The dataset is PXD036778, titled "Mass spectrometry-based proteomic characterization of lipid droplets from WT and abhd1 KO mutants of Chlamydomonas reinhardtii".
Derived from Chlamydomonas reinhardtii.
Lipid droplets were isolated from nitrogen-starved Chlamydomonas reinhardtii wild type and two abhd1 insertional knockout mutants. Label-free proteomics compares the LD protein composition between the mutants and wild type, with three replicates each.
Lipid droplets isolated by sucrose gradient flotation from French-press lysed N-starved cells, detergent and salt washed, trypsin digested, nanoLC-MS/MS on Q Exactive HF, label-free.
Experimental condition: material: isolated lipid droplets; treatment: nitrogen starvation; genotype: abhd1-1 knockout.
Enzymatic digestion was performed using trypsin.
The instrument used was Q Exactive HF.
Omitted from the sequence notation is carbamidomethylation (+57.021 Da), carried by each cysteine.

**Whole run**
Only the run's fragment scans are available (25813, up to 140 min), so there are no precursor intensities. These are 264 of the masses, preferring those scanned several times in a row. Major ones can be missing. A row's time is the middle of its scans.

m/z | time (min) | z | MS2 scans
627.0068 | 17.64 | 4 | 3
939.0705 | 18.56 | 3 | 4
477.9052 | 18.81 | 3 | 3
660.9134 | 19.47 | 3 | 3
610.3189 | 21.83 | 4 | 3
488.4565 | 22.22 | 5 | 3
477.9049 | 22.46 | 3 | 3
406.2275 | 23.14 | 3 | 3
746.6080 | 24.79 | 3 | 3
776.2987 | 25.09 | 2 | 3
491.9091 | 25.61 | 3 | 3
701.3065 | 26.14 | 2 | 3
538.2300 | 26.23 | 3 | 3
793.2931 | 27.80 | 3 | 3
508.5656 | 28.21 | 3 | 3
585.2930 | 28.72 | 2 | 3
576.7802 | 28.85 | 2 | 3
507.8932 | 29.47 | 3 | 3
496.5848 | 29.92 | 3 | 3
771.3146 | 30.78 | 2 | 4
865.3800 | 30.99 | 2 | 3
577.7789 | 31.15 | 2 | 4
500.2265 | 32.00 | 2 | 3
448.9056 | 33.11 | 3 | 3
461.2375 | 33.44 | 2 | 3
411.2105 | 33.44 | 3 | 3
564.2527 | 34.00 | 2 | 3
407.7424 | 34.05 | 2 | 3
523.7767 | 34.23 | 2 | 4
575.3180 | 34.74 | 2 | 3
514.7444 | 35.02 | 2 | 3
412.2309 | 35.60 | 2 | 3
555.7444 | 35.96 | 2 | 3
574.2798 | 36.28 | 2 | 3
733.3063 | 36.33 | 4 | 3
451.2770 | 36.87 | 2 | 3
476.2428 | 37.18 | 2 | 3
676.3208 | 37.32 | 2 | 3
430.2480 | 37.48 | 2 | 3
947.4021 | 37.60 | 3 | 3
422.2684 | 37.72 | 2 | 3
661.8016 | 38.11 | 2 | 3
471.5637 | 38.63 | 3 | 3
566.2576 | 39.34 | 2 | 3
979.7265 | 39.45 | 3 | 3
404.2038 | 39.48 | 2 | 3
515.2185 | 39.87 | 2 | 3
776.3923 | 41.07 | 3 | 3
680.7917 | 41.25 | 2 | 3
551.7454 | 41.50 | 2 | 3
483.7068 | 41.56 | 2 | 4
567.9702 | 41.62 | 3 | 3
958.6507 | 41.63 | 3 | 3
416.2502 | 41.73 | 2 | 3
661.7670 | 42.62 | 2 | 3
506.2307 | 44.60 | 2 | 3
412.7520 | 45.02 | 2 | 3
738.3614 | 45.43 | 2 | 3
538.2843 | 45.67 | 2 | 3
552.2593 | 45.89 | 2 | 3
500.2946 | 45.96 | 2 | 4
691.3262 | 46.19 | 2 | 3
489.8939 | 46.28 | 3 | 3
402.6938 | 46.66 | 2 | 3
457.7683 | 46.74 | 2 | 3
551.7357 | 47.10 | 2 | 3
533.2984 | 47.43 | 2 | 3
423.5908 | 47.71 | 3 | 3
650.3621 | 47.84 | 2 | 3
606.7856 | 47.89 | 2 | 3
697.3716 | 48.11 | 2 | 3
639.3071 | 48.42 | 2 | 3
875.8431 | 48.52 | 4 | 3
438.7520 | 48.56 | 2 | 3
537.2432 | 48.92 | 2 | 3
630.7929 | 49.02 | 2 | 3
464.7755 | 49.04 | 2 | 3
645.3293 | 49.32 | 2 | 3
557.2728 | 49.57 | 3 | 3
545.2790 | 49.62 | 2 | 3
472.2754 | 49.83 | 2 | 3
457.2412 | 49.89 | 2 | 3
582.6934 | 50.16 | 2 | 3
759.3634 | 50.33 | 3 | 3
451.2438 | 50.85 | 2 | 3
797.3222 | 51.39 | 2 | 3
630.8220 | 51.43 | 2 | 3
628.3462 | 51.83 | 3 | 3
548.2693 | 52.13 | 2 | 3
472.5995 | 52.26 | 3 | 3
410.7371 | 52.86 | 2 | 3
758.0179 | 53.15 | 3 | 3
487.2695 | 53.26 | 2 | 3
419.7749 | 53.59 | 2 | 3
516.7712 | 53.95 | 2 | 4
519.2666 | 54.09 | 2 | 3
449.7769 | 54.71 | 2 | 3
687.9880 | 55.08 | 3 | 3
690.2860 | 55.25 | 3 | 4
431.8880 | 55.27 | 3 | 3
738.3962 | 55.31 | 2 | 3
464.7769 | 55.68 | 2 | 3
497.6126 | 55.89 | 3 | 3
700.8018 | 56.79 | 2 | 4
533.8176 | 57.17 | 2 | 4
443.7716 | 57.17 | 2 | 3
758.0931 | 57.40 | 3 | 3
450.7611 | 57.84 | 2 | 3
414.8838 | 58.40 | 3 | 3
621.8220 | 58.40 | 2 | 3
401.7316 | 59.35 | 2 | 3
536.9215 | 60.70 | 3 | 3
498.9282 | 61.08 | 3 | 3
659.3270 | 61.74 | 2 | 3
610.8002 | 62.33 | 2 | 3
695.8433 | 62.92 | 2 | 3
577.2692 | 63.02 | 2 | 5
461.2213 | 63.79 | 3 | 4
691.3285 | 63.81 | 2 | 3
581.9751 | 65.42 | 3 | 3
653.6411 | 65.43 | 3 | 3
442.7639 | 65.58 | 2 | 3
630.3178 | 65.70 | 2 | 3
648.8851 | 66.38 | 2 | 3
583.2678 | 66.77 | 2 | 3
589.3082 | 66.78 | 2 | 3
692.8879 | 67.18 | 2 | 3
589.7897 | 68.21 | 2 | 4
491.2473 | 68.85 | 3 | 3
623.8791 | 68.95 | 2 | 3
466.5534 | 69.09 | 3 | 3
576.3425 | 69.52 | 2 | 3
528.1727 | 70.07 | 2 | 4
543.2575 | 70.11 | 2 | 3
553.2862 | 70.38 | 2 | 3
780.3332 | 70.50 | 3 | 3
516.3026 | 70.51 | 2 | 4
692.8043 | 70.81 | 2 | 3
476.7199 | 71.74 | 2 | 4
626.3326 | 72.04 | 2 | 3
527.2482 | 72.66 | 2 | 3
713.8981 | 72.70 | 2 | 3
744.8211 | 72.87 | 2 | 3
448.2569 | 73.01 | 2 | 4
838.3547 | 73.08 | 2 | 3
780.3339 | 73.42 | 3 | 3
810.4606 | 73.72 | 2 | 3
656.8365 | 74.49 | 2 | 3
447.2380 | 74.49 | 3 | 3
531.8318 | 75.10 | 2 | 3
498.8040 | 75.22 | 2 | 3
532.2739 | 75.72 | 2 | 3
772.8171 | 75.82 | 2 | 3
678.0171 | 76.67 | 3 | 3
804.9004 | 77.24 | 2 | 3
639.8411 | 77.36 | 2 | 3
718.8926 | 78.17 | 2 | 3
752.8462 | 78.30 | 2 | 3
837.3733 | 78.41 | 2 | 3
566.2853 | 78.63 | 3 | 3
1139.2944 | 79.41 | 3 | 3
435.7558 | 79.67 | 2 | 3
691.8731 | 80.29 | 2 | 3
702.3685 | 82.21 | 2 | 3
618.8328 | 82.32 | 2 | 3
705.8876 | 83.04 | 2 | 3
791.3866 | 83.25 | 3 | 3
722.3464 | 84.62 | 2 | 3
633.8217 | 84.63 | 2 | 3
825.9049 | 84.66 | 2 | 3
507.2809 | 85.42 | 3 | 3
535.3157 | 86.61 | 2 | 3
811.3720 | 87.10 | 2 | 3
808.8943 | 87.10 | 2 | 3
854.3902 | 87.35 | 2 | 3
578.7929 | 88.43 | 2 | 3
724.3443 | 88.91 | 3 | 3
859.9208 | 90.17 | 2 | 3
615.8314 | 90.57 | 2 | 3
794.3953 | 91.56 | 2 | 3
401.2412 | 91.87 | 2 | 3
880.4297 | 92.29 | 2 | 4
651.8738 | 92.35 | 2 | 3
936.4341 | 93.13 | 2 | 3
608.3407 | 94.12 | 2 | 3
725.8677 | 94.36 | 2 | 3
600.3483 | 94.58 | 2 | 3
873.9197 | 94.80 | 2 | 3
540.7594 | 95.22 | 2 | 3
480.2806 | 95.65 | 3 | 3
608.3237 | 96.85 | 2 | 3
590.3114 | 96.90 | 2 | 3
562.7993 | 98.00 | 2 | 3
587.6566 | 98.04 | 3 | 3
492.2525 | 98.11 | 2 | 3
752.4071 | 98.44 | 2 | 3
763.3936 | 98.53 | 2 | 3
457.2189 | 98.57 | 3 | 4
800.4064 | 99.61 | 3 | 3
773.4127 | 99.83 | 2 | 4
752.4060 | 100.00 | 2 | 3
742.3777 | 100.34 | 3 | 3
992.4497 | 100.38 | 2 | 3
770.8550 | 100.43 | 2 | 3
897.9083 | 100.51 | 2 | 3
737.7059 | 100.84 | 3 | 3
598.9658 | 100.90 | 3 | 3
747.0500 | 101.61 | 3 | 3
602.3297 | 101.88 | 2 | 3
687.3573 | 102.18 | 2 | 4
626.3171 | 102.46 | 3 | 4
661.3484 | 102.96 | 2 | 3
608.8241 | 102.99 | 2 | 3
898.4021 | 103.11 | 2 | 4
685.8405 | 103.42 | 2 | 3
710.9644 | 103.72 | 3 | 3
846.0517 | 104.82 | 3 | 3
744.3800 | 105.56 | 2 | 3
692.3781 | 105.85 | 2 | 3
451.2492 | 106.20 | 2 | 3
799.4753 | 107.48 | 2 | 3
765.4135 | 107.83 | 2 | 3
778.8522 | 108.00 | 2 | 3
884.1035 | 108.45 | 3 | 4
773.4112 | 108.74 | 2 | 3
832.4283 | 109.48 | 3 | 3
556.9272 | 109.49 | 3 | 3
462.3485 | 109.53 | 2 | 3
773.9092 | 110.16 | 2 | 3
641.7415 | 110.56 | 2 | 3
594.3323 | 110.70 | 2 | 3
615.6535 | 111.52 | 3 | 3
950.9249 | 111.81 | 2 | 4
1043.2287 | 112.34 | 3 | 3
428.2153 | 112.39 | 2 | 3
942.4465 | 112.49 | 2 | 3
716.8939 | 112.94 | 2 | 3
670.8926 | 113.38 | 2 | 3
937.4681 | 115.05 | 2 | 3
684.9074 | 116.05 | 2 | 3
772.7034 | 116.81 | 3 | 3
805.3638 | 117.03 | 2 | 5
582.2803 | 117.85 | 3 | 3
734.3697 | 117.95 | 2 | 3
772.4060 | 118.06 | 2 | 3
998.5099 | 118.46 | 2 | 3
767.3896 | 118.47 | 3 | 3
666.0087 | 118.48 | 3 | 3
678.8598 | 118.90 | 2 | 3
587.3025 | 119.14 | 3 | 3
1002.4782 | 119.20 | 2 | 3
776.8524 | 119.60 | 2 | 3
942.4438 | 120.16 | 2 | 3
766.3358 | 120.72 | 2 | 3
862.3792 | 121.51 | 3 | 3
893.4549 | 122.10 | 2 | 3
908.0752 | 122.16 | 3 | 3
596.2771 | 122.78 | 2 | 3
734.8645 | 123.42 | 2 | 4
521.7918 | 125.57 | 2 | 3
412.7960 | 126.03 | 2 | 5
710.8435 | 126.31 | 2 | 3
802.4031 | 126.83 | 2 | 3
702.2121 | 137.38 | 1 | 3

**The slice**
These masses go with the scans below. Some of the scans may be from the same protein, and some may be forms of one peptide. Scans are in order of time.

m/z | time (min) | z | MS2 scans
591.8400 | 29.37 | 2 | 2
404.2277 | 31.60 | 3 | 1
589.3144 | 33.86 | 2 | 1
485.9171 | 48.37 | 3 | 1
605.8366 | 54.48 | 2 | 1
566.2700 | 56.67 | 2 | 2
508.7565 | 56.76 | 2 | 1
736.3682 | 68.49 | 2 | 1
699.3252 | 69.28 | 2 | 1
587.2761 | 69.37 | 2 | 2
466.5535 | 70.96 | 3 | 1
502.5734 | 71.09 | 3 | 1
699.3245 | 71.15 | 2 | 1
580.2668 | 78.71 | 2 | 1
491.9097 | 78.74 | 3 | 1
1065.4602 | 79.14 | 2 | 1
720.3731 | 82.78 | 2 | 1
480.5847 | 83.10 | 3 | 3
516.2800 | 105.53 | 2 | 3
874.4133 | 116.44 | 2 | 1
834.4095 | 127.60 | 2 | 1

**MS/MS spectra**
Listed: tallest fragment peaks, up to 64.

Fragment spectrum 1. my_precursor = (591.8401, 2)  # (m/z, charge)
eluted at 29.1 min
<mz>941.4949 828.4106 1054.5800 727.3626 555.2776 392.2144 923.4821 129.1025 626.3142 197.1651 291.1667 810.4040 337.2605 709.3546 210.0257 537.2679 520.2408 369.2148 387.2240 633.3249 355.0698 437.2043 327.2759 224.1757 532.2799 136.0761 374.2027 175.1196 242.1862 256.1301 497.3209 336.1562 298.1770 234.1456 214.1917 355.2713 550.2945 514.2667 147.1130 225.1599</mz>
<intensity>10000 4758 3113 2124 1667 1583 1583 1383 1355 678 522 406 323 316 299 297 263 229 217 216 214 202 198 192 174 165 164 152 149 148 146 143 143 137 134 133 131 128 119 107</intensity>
Matched peaks:
y_1 +K 147.1130
y_2 +S 234.1456
y_3 +G 291.1667
y_4 +T 392.2144
y_5 +Y 555.2776
y_6 +A 626.3142
y_7 +T 727.3626
y_8 +T 828.4106
y_9 +L 941.4949
y_10 +I 1054.5800
b_2 +KI 242.1862
b_3 +L 355.2713
y_1-H2O 129.1025
y_4-H2O 374.2027
y_5-H2O 537.2679
y_7-H2O 709.3546
y_8-H2O 810.4040
y_9-H2O 923.4821
b_2-H2O 224.1757
b_2-NH3 225.1599
b_3-H2O 337.2605
a_2 214.1917
a_3 327.2759
internal TAY 336.1562
internal LTTA 387.2240
internal TTAY 437.2043
Imm-Y 136.0761
Candidates:
1) KILTTAYTGSK (confidence 0.99)

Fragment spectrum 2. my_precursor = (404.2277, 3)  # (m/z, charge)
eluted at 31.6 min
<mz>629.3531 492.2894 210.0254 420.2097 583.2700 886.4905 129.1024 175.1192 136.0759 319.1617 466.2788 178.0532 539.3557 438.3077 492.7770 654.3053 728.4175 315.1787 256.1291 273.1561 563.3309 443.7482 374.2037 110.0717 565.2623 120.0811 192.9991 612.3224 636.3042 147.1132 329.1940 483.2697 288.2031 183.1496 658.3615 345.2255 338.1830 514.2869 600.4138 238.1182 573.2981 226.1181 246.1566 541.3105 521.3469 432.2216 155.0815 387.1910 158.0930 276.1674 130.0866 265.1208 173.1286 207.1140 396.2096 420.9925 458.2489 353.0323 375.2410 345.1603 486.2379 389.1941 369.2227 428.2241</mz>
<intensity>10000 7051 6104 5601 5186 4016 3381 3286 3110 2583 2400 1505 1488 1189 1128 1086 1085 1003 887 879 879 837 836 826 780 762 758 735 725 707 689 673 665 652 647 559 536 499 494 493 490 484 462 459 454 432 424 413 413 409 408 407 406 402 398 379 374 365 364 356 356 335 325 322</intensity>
Compared with scan 1, this peptide measures about 28.00 Da heavier. Recurring here: scan 1's y_1. Moved by the same mass: scan 1's y_3 to 319.1617, y_4 to 420.2097, y_5 to 583.2700, y_6 to 654.3053.
Matched peaks:
y_1 +K 147.1132
y_3 +GS(+27.99) 319.1617
y_4 +T 420.2097
y_5 +Y 583.2700
y_6 +A 654.3053
y_1-H2O 129.1024
y_1-NH3 130.0866
y_5-H2O 565.2623
y_6-H2O 636.3042
b_4-H2O 438.3077
b_5-H2O 539.3557
Imm-Y 136.0759
Candidates:
1) KILTTAYTGS(+27.99)K (confidence 0.85)
2) something else (confidence 0.15)

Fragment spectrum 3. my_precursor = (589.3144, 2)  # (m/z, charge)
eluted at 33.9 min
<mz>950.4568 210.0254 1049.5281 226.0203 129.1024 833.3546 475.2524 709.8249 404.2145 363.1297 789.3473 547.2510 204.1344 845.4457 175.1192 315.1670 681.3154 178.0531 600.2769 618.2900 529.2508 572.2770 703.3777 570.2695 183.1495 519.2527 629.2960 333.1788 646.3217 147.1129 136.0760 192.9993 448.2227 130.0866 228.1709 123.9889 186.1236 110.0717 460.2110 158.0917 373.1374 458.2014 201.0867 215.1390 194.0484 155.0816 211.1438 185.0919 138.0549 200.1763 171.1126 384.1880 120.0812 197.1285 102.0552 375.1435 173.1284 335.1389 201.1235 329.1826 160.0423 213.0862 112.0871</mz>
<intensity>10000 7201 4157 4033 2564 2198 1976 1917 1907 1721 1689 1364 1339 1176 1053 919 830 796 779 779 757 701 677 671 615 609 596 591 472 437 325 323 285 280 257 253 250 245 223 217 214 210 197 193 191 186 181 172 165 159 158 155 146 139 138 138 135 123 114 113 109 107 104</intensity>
Matched peaks:
y_1 +K 147.1129
y_2 +G 204.1344
y_3 +E 333.1788
y_4 +A 404.2145
y_5 +A 475.2524
y_9 950.4568
y_10 +V 1049.5281
b_2 +KV 228.1709
b_6 703.3777
b_8 +AA 845.4457
y_1-H2O 129.1024
y_1-NH3 130.0866
y_2-H2O 186.1236
y_3-H2O 315.1670
b_2-NH3 211.1438
a_2 200.1763
internal AE 201.0867
internal SGW(+31.99) 363.1297
Imm-E 102.0552
Candidates:
1) KVSGW(+31.99)LAAEGK (confidence 0.75)
2) something else (confidence 0.25)

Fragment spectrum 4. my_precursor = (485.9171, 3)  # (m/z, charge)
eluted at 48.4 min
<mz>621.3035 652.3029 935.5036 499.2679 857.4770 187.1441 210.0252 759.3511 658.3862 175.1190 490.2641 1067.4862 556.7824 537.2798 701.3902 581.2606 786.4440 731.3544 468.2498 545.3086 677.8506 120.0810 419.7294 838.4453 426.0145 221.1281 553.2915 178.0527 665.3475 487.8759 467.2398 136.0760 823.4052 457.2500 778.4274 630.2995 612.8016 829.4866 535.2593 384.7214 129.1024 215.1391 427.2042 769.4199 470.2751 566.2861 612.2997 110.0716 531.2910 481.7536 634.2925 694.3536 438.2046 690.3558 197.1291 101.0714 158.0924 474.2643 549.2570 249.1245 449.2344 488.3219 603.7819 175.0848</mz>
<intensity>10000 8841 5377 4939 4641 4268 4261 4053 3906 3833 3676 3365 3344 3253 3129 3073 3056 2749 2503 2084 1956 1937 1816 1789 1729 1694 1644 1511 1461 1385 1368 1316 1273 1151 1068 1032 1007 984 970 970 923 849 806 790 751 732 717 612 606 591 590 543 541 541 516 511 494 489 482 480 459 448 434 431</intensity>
Matched peaks:
y_1 +R 175.1190
y_3 +HD 427.2042
y_7++ 499.2679
y_8++ +D 556.7824
y_9++ +E 621.3035
y_10++ +L 677.8506
b_2 +TL 215.1391
y_1-NH3 158.0924
y_5-NH3 665.3475
y_6-NH3 778.4274
y_7-H2O++ 490.2641
y_9-H2O++ 612.2997
b_2-H2O 197.1291
a_2 187.1441
Imm-H 110.0716
y_9-H2O++ isotope 612.8016
Candidates:
1) TLEDW(+15.99)LVRHDR (confidence 0.75)
2) something else (confidence 0.25)

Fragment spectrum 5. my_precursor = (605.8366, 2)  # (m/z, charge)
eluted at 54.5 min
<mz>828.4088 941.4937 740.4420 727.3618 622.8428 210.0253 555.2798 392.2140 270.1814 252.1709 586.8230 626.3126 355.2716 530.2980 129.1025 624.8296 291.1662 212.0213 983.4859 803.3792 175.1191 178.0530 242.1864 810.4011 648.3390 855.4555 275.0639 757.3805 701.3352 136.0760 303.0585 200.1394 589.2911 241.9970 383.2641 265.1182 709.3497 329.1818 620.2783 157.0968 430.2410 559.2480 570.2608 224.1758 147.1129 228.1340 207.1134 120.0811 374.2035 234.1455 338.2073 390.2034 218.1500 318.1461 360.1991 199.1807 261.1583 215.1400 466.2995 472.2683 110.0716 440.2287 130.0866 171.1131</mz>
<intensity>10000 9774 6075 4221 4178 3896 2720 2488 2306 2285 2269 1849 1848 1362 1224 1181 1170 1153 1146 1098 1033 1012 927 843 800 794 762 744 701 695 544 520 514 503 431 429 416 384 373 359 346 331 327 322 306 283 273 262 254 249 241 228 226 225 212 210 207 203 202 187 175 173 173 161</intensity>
Relative to scan 1, this peptide measures about 27.99 Da heavier. Recurring here: that scan's y_2, y_3, y_4, y_5, y_6, y_7, y_8 and y_9. Shifted by that mass: scan 1's b_2 to 270.1814, b_3 to 383.2641.
Matched peaks:
y_1 +K 147.1129
y_2 +S 234.1455
y_3 +G 291.1662
y_4 +T 392.2140
y_5 +Y 555.2798
y_6 +A 626.3126
y_7 +T 727.3618
y_8 +T 828.4088
y_9 +L 941.4937
b_2 +K(+27.99)I 270.1814
b_3 +L 383.2641
y_1-NH3 130.0866
y_4-H2O 374.2035
y_7-H2O 709.3497
y_8-H2O 810.4011
b_2-H2O 252.1709
b_4-H2O 466.2995
a_1 129.1025
a_2 242.1864
a_3 355.2716
internal LT 215.1400
internal YT 265.1182
Imm-Y 136.0760
Candidates:
1) K(+27.99)ILTTAYTGSK (confidence 0.90)

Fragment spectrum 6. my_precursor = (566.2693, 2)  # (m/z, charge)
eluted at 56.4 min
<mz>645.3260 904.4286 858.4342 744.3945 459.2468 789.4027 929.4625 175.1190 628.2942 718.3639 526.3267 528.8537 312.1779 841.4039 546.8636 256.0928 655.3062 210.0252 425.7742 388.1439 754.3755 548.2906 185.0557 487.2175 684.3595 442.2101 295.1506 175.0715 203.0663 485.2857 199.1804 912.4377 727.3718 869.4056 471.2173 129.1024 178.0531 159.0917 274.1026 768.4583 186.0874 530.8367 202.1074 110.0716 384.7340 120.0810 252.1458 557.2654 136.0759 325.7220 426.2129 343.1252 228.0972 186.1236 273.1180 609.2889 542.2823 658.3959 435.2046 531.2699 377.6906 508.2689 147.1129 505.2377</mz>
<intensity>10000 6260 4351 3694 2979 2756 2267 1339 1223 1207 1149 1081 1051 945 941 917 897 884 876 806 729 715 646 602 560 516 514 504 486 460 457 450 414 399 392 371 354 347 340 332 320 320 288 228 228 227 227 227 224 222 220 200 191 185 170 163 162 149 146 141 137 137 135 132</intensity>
Matched peaks:
y_1 +R 175.1190
y_2 +H 312.1779
y_3 +F 459.2468
y_4 +W 645.3260
y_5 +V 744.3945
y_6 +N 858.4342
b_2 +DS 203.0663
b_3 +A 274.1026
b_4 +N 388.1439
b_5 +V 487.2175
y_2-NH3 295.1506
y_4-NH3 628.2942
y_5-NH3 727.3718
y_6-NH3 841.4039
b_2-H2O 185.0557
b_3-H2O 256.0928
a_2 175.0715
prec-H2O++ 557.2654
internal AN 186.0874
internal SAN 273.1180
internal WFH 471.2173
Imm-H 110.0716
Imm-F 120.0810
Imm-W 159.0917
Candidates:
1) DSANVWFHR (confidence 0.99)

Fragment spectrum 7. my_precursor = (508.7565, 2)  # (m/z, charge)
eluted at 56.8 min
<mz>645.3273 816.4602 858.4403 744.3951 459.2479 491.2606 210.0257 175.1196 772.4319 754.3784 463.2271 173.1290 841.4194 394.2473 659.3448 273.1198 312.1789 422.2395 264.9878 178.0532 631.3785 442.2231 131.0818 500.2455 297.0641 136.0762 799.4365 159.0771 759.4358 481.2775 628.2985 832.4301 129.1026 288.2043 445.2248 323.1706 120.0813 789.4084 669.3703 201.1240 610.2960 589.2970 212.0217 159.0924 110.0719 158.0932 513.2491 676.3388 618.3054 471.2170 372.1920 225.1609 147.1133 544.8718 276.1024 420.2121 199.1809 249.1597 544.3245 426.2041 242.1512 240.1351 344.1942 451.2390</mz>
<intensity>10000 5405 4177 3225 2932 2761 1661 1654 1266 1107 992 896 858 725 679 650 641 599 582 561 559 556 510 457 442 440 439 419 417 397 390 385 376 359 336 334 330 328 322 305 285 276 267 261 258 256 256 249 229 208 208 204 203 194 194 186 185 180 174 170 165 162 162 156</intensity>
Against scan 6, the neutral mass is about 115.03 Da lighter. The peaks in common include that scan's y_1, y_2, y_3, y_4, y_5 and y_6. Moved by the same mass: that scan's b_3 to 159.0771 (b_2 here), b_4 to 273.1198 (b_3 here), b_5 to 372.1920 (b_4 here).
Matched peaks:
y_1 +R 175.1196
y_2 +H 312.1789
y_3 +F 459.2479
y_4 +W 645.3273
y_4++ 323.1706
y_5 +V 744.3951
y_6 +N 858.4403
b_2 +SA 159.0771
b_3 +N 273.1198
b_4 +V 372.1920
y_1-NH3 158.0932
y_3-NH3 442.2231
y_4-NH3 628.2985
y_6-NH3 841.4194
a_2 131.0818
a_4 344.1942
prec-NH3++ 500.2455
internal WFH 471.2170
Imm-H 110.0719
Imm-F 120.0813
Imm-W 159.0924
Candidates:
1) SANVWFHR (confidence 0.99)

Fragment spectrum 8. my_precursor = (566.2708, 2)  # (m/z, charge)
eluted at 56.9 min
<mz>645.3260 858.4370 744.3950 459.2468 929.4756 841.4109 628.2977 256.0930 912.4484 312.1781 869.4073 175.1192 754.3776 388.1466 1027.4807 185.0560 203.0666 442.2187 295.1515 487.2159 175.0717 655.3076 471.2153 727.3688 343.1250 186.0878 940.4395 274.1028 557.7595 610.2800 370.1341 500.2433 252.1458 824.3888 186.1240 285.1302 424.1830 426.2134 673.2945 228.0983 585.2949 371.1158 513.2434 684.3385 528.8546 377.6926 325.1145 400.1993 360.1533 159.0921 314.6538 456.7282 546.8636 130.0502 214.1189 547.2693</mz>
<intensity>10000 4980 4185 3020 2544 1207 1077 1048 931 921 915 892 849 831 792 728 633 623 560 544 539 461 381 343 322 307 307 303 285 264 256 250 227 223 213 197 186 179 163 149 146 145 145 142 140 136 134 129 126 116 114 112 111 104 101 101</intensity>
Same precursor as scan 6. Shared peaks include scan 6's b_4, b_5, y_1, y_2, y_3, y_4, y_5 and y_6.
Matched peaks:
y_1 +R 175.1192
y_2 +H 312.1781
y_3 +F 459.2468
y_4 +W 645.3260
y_5 +V 744.3950
y_6 +N 858.4370
y_7 +A 929.4756
b_2 +DS 203.0666
b_3 +A 274.1028
b_4 +N 388.1466
b_5 +V 487.2159
b_6 +W 673.2945
y_2-NH3 295.1515
y_3-NH3 442.2187
y_4-NH3 628.2977
y_4-NH3++ 314.6538
y_5-NH3 727.3688
y_6-NH3 841.4109
y_7-NH3 912.4484
y_7-NH3++ 456.7282
y_8-NH3++ 500.2433
b_2-H2O 185.0560
b_3-H2O 256.0930
b_4-H2O 370.1341
b_4-NH3 371.1158
a_2 175.0717
a_4 360.1533
prec-NH3++ 557.7595
internal AN 186.0878
internal NV-CO 186.1240
internal NV 214.1189
internal NVW 400.1993
internal WFH 471.2153
internal NVWF 547.2693
Imm-W 159.0921
Candidates:
1) DSANVWFHR (confidence 0.99)

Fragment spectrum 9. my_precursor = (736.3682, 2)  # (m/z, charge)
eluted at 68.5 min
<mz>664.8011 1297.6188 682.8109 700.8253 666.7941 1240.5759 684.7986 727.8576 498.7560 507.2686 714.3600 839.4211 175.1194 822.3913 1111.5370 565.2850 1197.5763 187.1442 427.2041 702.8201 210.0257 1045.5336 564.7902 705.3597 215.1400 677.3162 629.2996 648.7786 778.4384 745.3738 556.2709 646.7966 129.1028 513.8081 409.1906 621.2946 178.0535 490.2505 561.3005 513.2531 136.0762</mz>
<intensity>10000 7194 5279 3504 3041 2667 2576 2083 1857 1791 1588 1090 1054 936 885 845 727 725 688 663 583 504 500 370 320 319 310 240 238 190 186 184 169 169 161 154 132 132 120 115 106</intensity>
Matched peaks:
y_1 +R 175.1194
y_3 +HD 427.2041
y_7++ 507.2686
y_9++ +ED 629.2996
b_2 +TL 215.1400
b_8 1045.5336
b_10 +HD 1297.6188
y_3-H2O 409.1906
y_6-NH3 778.4384
y_7-NH3++ 498.7560
y_8-NH3 1111.5370
y_8-NH3++ 556.2709
y_9-NH3 1240.5759
a_2 187.1442
prec-NH3++ 727.8576
Candidates:
1) TLEDW(+31.99)LVRHDR (confidence 0.90)

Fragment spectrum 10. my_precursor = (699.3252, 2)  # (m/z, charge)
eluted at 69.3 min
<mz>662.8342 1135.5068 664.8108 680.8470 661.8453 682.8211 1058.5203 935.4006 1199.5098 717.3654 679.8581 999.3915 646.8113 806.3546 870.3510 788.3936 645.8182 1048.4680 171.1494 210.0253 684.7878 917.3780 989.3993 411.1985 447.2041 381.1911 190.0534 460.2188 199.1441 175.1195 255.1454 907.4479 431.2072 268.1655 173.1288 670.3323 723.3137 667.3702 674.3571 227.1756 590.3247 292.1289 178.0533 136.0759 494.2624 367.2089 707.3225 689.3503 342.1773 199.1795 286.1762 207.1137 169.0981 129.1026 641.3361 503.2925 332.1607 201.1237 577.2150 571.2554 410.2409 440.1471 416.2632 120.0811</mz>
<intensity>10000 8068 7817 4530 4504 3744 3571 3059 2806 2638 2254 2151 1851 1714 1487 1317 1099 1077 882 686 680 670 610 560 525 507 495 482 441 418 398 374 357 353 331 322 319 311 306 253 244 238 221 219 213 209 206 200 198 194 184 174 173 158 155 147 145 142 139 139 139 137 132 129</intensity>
Matched peaks:
y_3 +HM(+15.99)K 431.2072
y_5 +FE 707.3225
y_6 +M(+31.99) 870.3510
y_7 +E 999.3915
y_9 +SI 1199.5098
b_2 +VV 199.1441
b_3 +S 286.1762
y_1-H2O 129.1026
y_3-CH4SO 367.2089
y_6-CH4SO 806.3546
y_9-CH4SO 1135.5068
b_3-H2O 268.1655
a_2 171.1494
Imm-F 120.0811
Candidates:
1) VVSIEM(+31.99)FEHM(+15.99)K (confidence 0.40)
2) something else (confidence 0.60)

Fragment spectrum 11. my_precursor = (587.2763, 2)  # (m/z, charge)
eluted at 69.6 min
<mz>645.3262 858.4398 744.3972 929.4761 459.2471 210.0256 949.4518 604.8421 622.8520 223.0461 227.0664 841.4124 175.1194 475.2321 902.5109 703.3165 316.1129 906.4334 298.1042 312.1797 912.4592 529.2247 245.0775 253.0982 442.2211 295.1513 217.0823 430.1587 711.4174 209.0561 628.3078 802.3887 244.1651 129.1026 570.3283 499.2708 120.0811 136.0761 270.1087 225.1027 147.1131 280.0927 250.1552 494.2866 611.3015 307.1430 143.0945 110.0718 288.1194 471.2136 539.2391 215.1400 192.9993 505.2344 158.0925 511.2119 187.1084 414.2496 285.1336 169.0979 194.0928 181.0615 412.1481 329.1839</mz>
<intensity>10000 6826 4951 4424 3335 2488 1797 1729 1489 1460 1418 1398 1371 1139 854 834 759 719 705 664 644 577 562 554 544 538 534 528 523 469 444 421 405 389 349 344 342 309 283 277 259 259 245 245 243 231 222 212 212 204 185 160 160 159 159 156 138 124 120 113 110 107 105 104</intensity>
Compared with scan 8, this peptide measures about 42.01 Da heavier. Shared peaks include that scan's y_1, y_2, y_3, y_4, y_5, y_6 and y_7. Shifted by that mass: that scan's b_2 to 245.0775, b_3 to 316.1129, b_4 to 430.1587, b_5 to 529.2247.
Matched peaks:
y_1 +R 175.1194
y_2 +H 312.1797
y_3 +F 459.2471
y_4 +W 645.3262
y_5 +V 744.3972
y_6 +N 858.4398
y_7 +A 929.4761
b_2 +(+42.01)-DS 245.0775
b_3 +A 316.1129
b_4 +N 430.1587
b_5 +V 529.2247
y_1-NH3 158.0925
y_2-NH3 295.1513
y_3-NH3 442.2211
y_6-NH3 841.4124
b_2-H2O 227.0664
b_3-H2O 298.1042
b_4-H2O 412.1481
b_5-H2O 511.2119
a_2 217.0823
a_3 288.1194
internal FH 285.1336
internal WFH 471.2136
Imm-H 110.0718
Imm-F 120.0811
Candidates:
1) (+42.01)-DSANVWFHR (confidence 0.85)
2) something else (confidence 0.15)

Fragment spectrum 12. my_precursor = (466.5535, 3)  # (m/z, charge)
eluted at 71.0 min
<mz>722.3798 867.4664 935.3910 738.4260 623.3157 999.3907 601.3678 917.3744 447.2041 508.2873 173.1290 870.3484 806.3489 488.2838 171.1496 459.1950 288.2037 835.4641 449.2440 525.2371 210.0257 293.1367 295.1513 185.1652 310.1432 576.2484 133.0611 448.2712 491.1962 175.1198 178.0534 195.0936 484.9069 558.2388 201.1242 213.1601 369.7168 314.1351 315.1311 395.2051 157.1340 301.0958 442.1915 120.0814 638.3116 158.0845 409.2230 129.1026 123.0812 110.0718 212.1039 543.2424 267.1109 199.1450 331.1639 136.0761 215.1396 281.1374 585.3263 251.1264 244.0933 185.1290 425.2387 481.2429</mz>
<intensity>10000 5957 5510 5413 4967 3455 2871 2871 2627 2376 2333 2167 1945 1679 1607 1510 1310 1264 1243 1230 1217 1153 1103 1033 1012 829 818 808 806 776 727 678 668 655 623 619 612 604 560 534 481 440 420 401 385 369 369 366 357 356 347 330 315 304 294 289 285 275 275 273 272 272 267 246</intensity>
Matched peaks:
y_2 +M(+31.99)K 310.1432
y_3 +H 447.2041
y_4 +E 576.2484
y_6 +M(+15.99)F 870.3484
y_7 +E 999.3907
b_2 +VV 199.1450
y_1-H2O 129.1026
y_4-H2O 558.2388
y_6-CH4SO 806.3489
y_7-CH4SO 935.3910
y_7-H2O++ 491.1962
a_2 171.1496
Imm-H 110.0718
Imm-F 120.0814
Candidates:
1) VVSIEM(+15.99)FEHM(+31.99)K (confidence 0.85)
2) something else (confidence 0.15)

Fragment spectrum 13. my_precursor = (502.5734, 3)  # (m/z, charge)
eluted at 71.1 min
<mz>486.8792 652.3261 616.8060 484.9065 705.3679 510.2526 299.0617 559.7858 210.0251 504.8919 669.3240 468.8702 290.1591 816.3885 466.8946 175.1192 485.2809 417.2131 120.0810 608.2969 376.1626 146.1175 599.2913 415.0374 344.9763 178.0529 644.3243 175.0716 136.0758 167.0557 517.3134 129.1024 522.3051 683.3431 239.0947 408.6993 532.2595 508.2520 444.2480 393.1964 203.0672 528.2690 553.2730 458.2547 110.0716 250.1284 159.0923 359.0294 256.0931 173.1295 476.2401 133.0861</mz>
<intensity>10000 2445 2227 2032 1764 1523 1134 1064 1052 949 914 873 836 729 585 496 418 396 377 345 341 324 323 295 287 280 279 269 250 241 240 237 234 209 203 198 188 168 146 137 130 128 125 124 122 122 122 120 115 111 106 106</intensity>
Matched peaks:
y_1 +R 175.1192
y_5++ 417.2131
y_6++ +W 510.2526
y_7++ +V 559.7858
y_8++ +N 616.8060
y_9++ +A 652.3261
b_2 +DS 203.0672
y_2-NH3 376.1626
y_3-NH3 532.2595
y_4-NH3 669.3240
y_5-NH3 816.3885
y_5-NH3++ 408.6993
y_8-NH3++ 608.2969
b_3-H2O 256.0931
a_2 175.0716
Imm-H 110.0716
Imm-F 120.0810
Imm-W 159.0923
Candidates:
1) DSANVWFHRW(+31.99)R (confidence 0.90)

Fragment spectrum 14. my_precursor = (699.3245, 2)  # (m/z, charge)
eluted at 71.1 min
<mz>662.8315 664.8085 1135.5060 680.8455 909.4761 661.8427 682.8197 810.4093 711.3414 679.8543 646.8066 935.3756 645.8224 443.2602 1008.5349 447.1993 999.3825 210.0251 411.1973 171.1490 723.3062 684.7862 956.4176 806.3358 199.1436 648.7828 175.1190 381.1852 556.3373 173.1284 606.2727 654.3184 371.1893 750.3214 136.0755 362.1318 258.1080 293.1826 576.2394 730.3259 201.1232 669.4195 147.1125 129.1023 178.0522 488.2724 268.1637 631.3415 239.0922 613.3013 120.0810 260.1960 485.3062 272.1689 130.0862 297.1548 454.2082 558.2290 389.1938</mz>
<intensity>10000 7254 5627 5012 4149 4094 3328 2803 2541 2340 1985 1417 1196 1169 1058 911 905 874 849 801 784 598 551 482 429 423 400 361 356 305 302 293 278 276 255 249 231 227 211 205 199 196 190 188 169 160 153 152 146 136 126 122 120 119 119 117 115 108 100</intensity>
Matched peaks:
y_1 +K 147.1125
y_3 +HM(+31.99) 447.1993
y_4 +E 576.2394
y_5 +F 723.3062
y_7 +EM(+15.99) 999.3825
b_2 +VV 199.1436
y_1-H2O 129.1023
y_1-NH3 130.0862
y_4-H2O 558.2290
y_9-CH4SO 1135.5060
b_3-H2O 268.1637
a_2 171.1490
Imm-F 120.0810
Candidates:
1) VVSIEM(+15.99)FEHM(+31.99)K (confidence 0.40)
2) something else (confidence 0.60)

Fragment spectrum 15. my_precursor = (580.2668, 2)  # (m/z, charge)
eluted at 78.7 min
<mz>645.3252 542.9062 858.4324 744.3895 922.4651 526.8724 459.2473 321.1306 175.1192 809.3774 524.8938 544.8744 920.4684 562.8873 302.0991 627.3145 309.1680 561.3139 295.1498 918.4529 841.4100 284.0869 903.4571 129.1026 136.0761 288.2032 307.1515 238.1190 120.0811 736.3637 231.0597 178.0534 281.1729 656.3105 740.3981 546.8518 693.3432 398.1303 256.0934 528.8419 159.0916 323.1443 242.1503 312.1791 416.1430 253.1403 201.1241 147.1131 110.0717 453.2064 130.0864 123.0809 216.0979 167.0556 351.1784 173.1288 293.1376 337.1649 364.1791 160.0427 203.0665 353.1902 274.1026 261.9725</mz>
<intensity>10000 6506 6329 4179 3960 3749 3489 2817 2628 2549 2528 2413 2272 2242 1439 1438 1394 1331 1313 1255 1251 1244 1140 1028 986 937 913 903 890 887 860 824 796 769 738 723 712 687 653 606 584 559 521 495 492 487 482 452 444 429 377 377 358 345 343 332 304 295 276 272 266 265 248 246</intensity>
Relative to scan 8, this peptide measures about 27.99 Da heavier. The peaks in common include scan 8's y_1, y_2, y_3, y_4, y_5 and y_6. Shifted by that mass: that scan's b_2 to 231.0597, b_3 to 302.0991, b_4 to 416.1430.
Matched peaks:
y_1 +R 175.1192
y_2 +H 312.1791
y_3 +F 459.2473
y_4 +W 645.3252
y_5 +V 744.3895
y_6 +N 858.4324
b_2 +(+27.99)-DS 231.0597
b_3 +A 302.0991
b_4 +N 416.1430
y_2-NH3 295.1498
y_4-H2O 627.3145
y_6-NH3 841.4100
b_3-H2O 284.0869
b_4-H2O 398.1303
a_2 203.0665
a_3 274.1026
Imm-H 110.0717
Imm-F 120.0811
Imm-W 159.0916
Candidates:
1) (+27.99)-DSANVWFHR (confidence 0.60)
2) DS(+27.99)ANVWFHR (confidence 0.30)
3) something else (confidence 0.10)
Same sequence; the site is what is uncertain.

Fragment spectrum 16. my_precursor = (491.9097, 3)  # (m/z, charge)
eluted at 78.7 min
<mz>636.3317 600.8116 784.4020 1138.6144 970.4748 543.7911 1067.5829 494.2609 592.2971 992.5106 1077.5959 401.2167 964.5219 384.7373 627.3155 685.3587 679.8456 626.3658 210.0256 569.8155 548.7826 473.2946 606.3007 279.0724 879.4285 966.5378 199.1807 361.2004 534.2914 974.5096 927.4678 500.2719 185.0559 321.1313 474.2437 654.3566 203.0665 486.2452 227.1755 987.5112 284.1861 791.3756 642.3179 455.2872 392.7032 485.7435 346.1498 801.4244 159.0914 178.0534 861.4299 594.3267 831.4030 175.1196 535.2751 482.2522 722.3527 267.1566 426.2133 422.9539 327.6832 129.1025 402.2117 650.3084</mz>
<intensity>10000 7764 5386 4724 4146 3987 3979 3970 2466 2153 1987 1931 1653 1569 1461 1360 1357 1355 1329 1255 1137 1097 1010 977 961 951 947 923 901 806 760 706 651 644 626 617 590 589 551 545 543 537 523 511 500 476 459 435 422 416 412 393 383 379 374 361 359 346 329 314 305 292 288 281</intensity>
Compared with scan 13, this peptide measures about 31.99 Da lighter. Recurring here: scan 13's b_2 and y_1. Moved by the same mass, divided by the ion's charge: that scan's y_5++ to 401.2167, y_6++ to 494.2609, y_7++ to 543.7911, y_8++ to 600.8116, y_9++ to 636.3317.
Matched peaks:
y_1 +R 175.1196
y_2 +W 361.2004
y_4 +HR 654.3566
y_4++ 327.6832
y_5 +F 801.4244
y_5++ 401.2167
y_6 +W 987.5112
y_6++ 494.2609
y_7++ +V 543.7911
y_8++ +N 600.8116
y_9++ +A 636.3317
y_10++ +S 679.8456
b_2 +DS 203.0665
b_10++ 650.3084
y_3-NH3 500.2719
y_5-NH3 784.4020
y_5-NH3++ 392.7032
y_6-NH3 970.4748
y_6-NH3++ 485.7435
y_7-NH3++ 535.2751
y_8-NH3++ 592.2971
b_2-H2O 185.0559
internal WFHR 627.3155
Imm-W 159.0914
Candidates:
1) DSANVWFHRWR (confidence 0.99)

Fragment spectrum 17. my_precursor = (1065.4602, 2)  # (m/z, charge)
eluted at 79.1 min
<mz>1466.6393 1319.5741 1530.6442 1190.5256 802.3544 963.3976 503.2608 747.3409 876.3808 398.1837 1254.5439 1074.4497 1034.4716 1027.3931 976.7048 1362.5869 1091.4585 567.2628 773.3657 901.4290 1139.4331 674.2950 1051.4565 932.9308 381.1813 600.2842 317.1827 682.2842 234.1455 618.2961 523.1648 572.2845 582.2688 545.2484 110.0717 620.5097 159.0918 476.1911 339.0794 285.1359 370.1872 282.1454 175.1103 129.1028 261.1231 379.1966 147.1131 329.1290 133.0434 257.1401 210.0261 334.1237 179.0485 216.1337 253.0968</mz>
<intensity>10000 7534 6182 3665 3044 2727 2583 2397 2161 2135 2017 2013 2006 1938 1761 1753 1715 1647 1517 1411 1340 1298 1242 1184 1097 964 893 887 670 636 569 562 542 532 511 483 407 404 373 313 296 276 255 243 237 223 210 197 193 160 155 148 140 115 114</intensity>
Matched peaks:
y_1 +K 147.1131
y_2 +S 234.1455
y_3 +M(+15.99) 381.1813
y_4 +W 567.2628
y_5 +D 682.2842
y_8 +SEE 1027.3931
y_10 +VQ 1254.5439
y_12 +FE 1530.6442
b_5 600.2842
b_6 +F 747.3409
b_7 +E 876.3808
b_10 +VQS 1190.5256
b_11 +E 1319.5741
y_1-H2O 129.1028
y_2-H2O 216.1337
y_3-CH4SO 317.1827
y_4-CH4SO 503.2608
y_9-CH4SO 1091.4585
y_12-CH4SO 1466.6393
b_3-H2O 282.1454
b_5-H2O 582.2688
a_2 175.1103
a_5 572.2845
internal HF-CO 257.1401
internal PY 261.1231
internal HF 285.1359
internal WM(+15.99) 334.1237
internal PYH 398.1837
internal PYHF 545.2484
internal PYHFE 674.2950
internal PYHFEV 773.3657
Imm-H 110.0717
Imm-W 159.0918
Candidates:
1) TTPYHFEVQSEEDWM(+15.99)SK (confidence 0.99)

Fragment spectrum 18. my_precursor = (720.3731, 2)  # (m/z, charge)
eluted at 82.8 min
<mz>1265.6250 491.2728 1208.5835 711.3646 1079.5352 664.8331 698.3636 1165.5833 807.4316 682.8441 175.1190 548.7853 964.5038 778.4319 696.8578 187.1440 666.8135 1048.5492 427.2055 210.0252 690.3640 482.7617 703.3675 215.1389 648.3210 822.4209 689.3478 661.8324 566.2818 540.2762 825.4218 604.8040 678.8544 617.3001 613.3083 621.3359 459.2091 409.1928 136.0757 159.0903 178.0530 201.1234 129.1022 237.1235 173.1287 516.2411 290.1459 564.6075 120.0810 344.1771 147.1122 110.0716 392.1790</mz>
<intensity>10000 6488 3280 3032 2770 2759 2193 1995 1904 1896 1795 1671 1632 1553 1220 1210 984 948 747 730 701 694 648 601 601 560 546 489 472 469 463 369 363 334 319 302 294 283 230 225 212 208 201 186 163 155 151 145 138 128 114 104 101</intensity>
Compared with scan 9, the neutral mass is about 31.99 Da lighter. Recurring here: scan 9's b_2, y_1 and y_3. Moved by the same mass, divided by the ion's charge: scan 9's b_10 to 1265.6250, y_7++ to 491.2728, y_9++ to 613.3083.
Matched peaks:
y_1 +R 175.1190
y_2 +D 290.1459
y_3 +H 427.2055
y_7++ 491.2728
y_8++ +D 548.7853
y_9++ +E 613.3083
b_2 +TL 215.1389
b_4 +ED 459.2091
b_10 1265.6250
y_3-H2O 409.1928
y_4-NH3 566.2818
y_6-NH3 778.4319
y_7-NH3 964.5038
y_7-NH3++ 482.7617
y_8-NH3 1079.5352
y_8-NH3++ 540.2762
y_9-NH3 1208.5835
a_2 187.1440
prec-H2O++ 711.3646
Imm-H 110.0716
Imm-W 159.0903
Candidates:
1) TLEDWLVRHDR (confidence 0.99)

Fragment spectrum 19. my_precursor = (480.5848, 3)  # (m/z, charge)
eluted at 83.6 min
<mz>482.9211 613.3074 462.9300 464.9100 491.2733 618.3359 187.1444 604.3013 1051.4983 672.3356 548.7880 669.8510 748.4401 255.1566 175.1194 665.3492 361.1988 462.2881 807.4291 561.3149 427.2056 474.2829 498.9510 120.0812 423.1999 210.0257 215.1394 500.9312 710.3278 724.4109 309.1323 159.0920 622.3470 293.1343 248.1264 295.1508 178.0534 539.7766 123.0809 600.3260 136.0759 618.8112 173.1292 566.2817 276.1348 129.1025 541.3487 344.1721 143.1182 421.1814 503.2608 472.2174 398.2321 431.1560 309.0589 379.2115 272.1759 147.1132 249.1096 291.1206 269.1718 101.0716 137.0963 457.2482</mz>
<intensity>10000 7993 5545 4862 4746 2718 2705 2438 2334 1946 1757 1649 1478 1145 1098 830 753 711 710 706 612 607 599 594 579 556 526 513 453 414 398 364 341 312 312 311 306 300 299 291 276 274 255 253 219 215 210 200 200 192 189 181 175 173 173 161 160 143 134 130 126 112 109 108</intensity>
Same neutral mass as scan 18, at another charge. The peaks in common include scan 18's b_2, y_1, y_3, y_7++, y_8++ and y_9++.
Matched peaks:
y_1 +R 175.1194
y_3 +HD 427.2056
y_6++ +LVR 398.2321
y_7++ +W 491.2733
y_8++ +D 548.7880
y_9++ +E 613.3074
y_10++ +L 669.8510
b_2 +TL 215.1394
y_4-NH3 566.2817
y_5-NH3 665.3492
y_8-H2O++ 539.7766
y_9-H2O++ 604.3013
a_2 187.1444
internal EDW 431.1560
Imm-W 159.0920
Candidates:
1) TLEDWLVRHDR (confidence 0.99)

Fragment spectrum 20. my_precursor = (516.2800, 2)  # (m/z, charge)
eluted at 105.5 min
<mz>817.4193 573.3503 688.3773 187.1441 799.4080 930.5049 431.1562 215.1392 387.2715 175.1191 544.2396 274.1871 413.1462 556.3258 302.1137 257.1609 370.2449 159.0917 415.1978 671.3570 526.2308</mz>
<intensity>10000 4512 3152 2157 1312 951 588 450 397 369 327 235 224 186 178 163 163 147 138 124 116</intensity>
Matched peaks:
y_1 +R 175.1191
y_2 +V 274.1871
y_3 +L 387.2715
y_4 +W 573.3503
y_5 +D 688.3773
y_6 +E 817.4193
y_7 +L 930.5049
b_2 +TL 215.1392
y_2-NH3 257.1609
y_3-NH3 370.2449
y_4-NH3 556.3258
y_5-NH3 671.3570
y_6-H2O 799.4080
a_2 187.1441
internal DW 302.1137
internal EDW-H2O 413.1462
internal DWL 415.1978
internal EDW 431.1562
internal LEDW 544.2396
Imm-W 159.0917
Candidates:
1) TLEDWLVR (confidence 0.99)

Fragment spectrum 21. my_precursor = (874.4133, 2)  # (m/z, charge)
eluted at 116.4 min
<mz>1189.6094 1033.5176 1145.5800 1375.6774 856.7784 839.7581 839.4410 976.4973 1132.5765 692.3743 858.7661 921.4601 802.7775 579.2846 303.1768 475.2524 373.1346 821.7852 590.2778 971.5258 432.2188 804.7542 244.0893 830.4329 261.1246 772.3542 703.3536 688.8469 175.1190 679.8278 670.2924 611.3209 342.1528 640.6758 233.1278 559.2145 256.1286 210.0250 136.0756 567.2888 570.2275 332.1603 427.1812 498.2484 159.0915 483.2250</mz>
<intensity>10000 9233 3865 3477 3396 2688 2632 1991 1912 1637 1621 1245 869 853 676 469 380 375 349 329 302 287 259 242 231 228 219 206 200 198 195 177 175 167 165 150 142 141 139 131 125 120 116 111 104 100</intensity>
Matched peaks:
y_1 +R 175.1190
y_2 +Q 303.1768
y_3 +E 432.2188
y_4 +F 579.2846
y_5 +L 692.3743
y_6 +F 839.4410
y_7 +H 976.4973
y_8 +G 1033.5176
y_9 +V 1132.5765
y_10 +G 1189.6094
y_11 +W 1375.6774
b_3 +GGE 244.0893
b_4 +E 373.1346
b_5 +W 559.2145
y_11-NH3++ 679.8278
internal GHF 342.1528
Imm-W 159.0915
Candidates:
1) GGEEWGVGHFLFEQR (confidence 0.99)

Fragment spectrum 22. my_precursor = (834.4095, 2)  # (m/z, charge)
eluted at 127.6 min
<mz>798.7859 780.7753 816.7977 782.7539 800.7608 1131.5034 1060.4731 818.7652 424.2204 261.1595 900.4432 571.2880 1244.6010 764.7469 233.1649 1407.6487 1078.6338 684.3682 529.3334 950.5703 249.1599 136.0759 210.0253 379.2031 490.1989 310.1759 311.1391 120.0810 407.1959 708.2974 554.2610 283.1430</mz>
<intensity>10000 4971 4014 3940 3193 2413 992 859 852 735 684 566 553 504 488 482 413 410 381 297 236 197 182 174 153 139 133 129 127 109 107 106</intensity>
Matched peaks:
y_2 +YK 310.1759
y_4 +FN 571.2880
y_5 +L 684.3682
y_7 +SE 900.4432
y_8 +C 1060.4731
y_9 +A 1131.5034
y_11 +YI 1407.6487
b_2 +IF 261.1595
b_3 +Y 424.2204
b_10 1244.6010
y_3-NH3 407.1959
y_4-NH3 554.2610
a_2 233.1649
Imm-F 120.0810
Imm-Y 136.0759
Candidates:
1) IFYIACSELFNYK (confidence 0.99)

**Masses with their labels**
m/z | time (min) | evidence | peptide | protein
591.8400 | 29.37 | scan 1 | KILTTAYTGSK | Uncharacterized protein (A0A2K3DCZ6)
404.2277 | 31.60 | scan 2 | KILTTAYTGS(+27.99)K | Uncharacterized protein (A0A2K3DCZ6)
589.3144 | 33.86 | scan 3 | KVSGW(+31.99)LAAEGK (uncertain) | Uncharacterized protein (A0A2K3DCZ6), if the peptide is right
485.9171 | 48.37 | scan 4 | TLEDW(+15.99)LVRHDR (uncertain) | Uncharacterized protein (A0A2K3DCZ6), if the peptide is right
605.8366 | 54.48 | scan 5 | K(+27.99)ILTTAYTGSK | Uncharacterized protein (A0A2K3DCZ6)
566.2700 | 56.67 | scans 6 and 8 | DSANVWFHR | Uncharacterized protein (A0A2K3DCZ6)
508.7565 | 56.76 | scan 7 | SANVWFHR | Uncharacterized protein (A0A2K3DCZ6)
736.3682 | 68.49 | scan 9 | TLEDW(+31.99)LVRHDR | Uncharacterized protein (A0A2K3DCZ6)
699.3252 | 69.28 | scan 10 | VVSIEM(+31.99)FEHM(+15.99)K (only a guess) | Uncharacterized protein (A0A2K3DCZ6), if the peptide is right
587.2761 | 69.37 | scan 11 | (+42.01)-DSANVWFHR | Uncharacterized protein (A0A2K3DCZ6)
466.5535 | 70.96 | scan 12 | VVSIEM(+15.99)FEHM(+31.99)K | Uncharacterized protein (A0A2K3DCZ6)
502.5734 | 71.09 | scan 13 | DSANVWFHRW(+31.99)R | Uncharacterized protein (A0A2K3DCZ6)
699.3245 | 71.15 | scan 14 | VVSIEM(+15.99)FEHM(+31.99)K (only a guess) | Uncharacterized protein (A0A2K3DCZ6), if the peptide is right
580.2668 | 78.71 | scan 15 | (+27.99)-DSANVWFHR (site uncertain) | Uncharacterized protein (A0A2K3DCZ6)
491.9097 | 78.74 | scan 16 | DSANVWFHRWR | Uncharacterized protein (A0A2K3DCZ6)
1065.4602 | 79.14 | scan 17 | TTPYHFEVQSEEDWM(+15.99)SK | Uncharacterized protein (A0A2K3DCZ6)
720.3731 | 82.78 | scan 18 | TLEDWLVRHDR | Uncharacterized protein (A0A2K3DCZ6)
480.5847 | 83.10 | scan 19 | TLEDWLVRHDR | Uncharacterized protein (A0A2K3DCZ6)
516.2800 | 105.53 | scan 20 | TLEDWLVR | Uncharacterized protein (A0A2K3DCZ6)
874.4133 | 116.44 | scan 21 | GGEEWGVGHFLFEQR | Uncharacterized protein (A0A2K3DCZ6)
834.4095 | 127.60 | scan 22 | IFYIACSELFNYK | Uncharacterized protein (A0A2K3DCZ6)

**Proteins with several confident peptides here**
- Scans 1, 2, 5, 6, 7, 8, 9, 11, 12, 13, 15, 16, 17, 18, 19, 20, 21 and 22: 10 peptides of Uncharacterized protein (CHLRE_09g398700v5, A0A2K3DCZ6). These scans cover residues 212-222, 250-266, 303-313 and 320-369 of its 370 residues. Scans 3, 4, 10 and 14 may belong here too.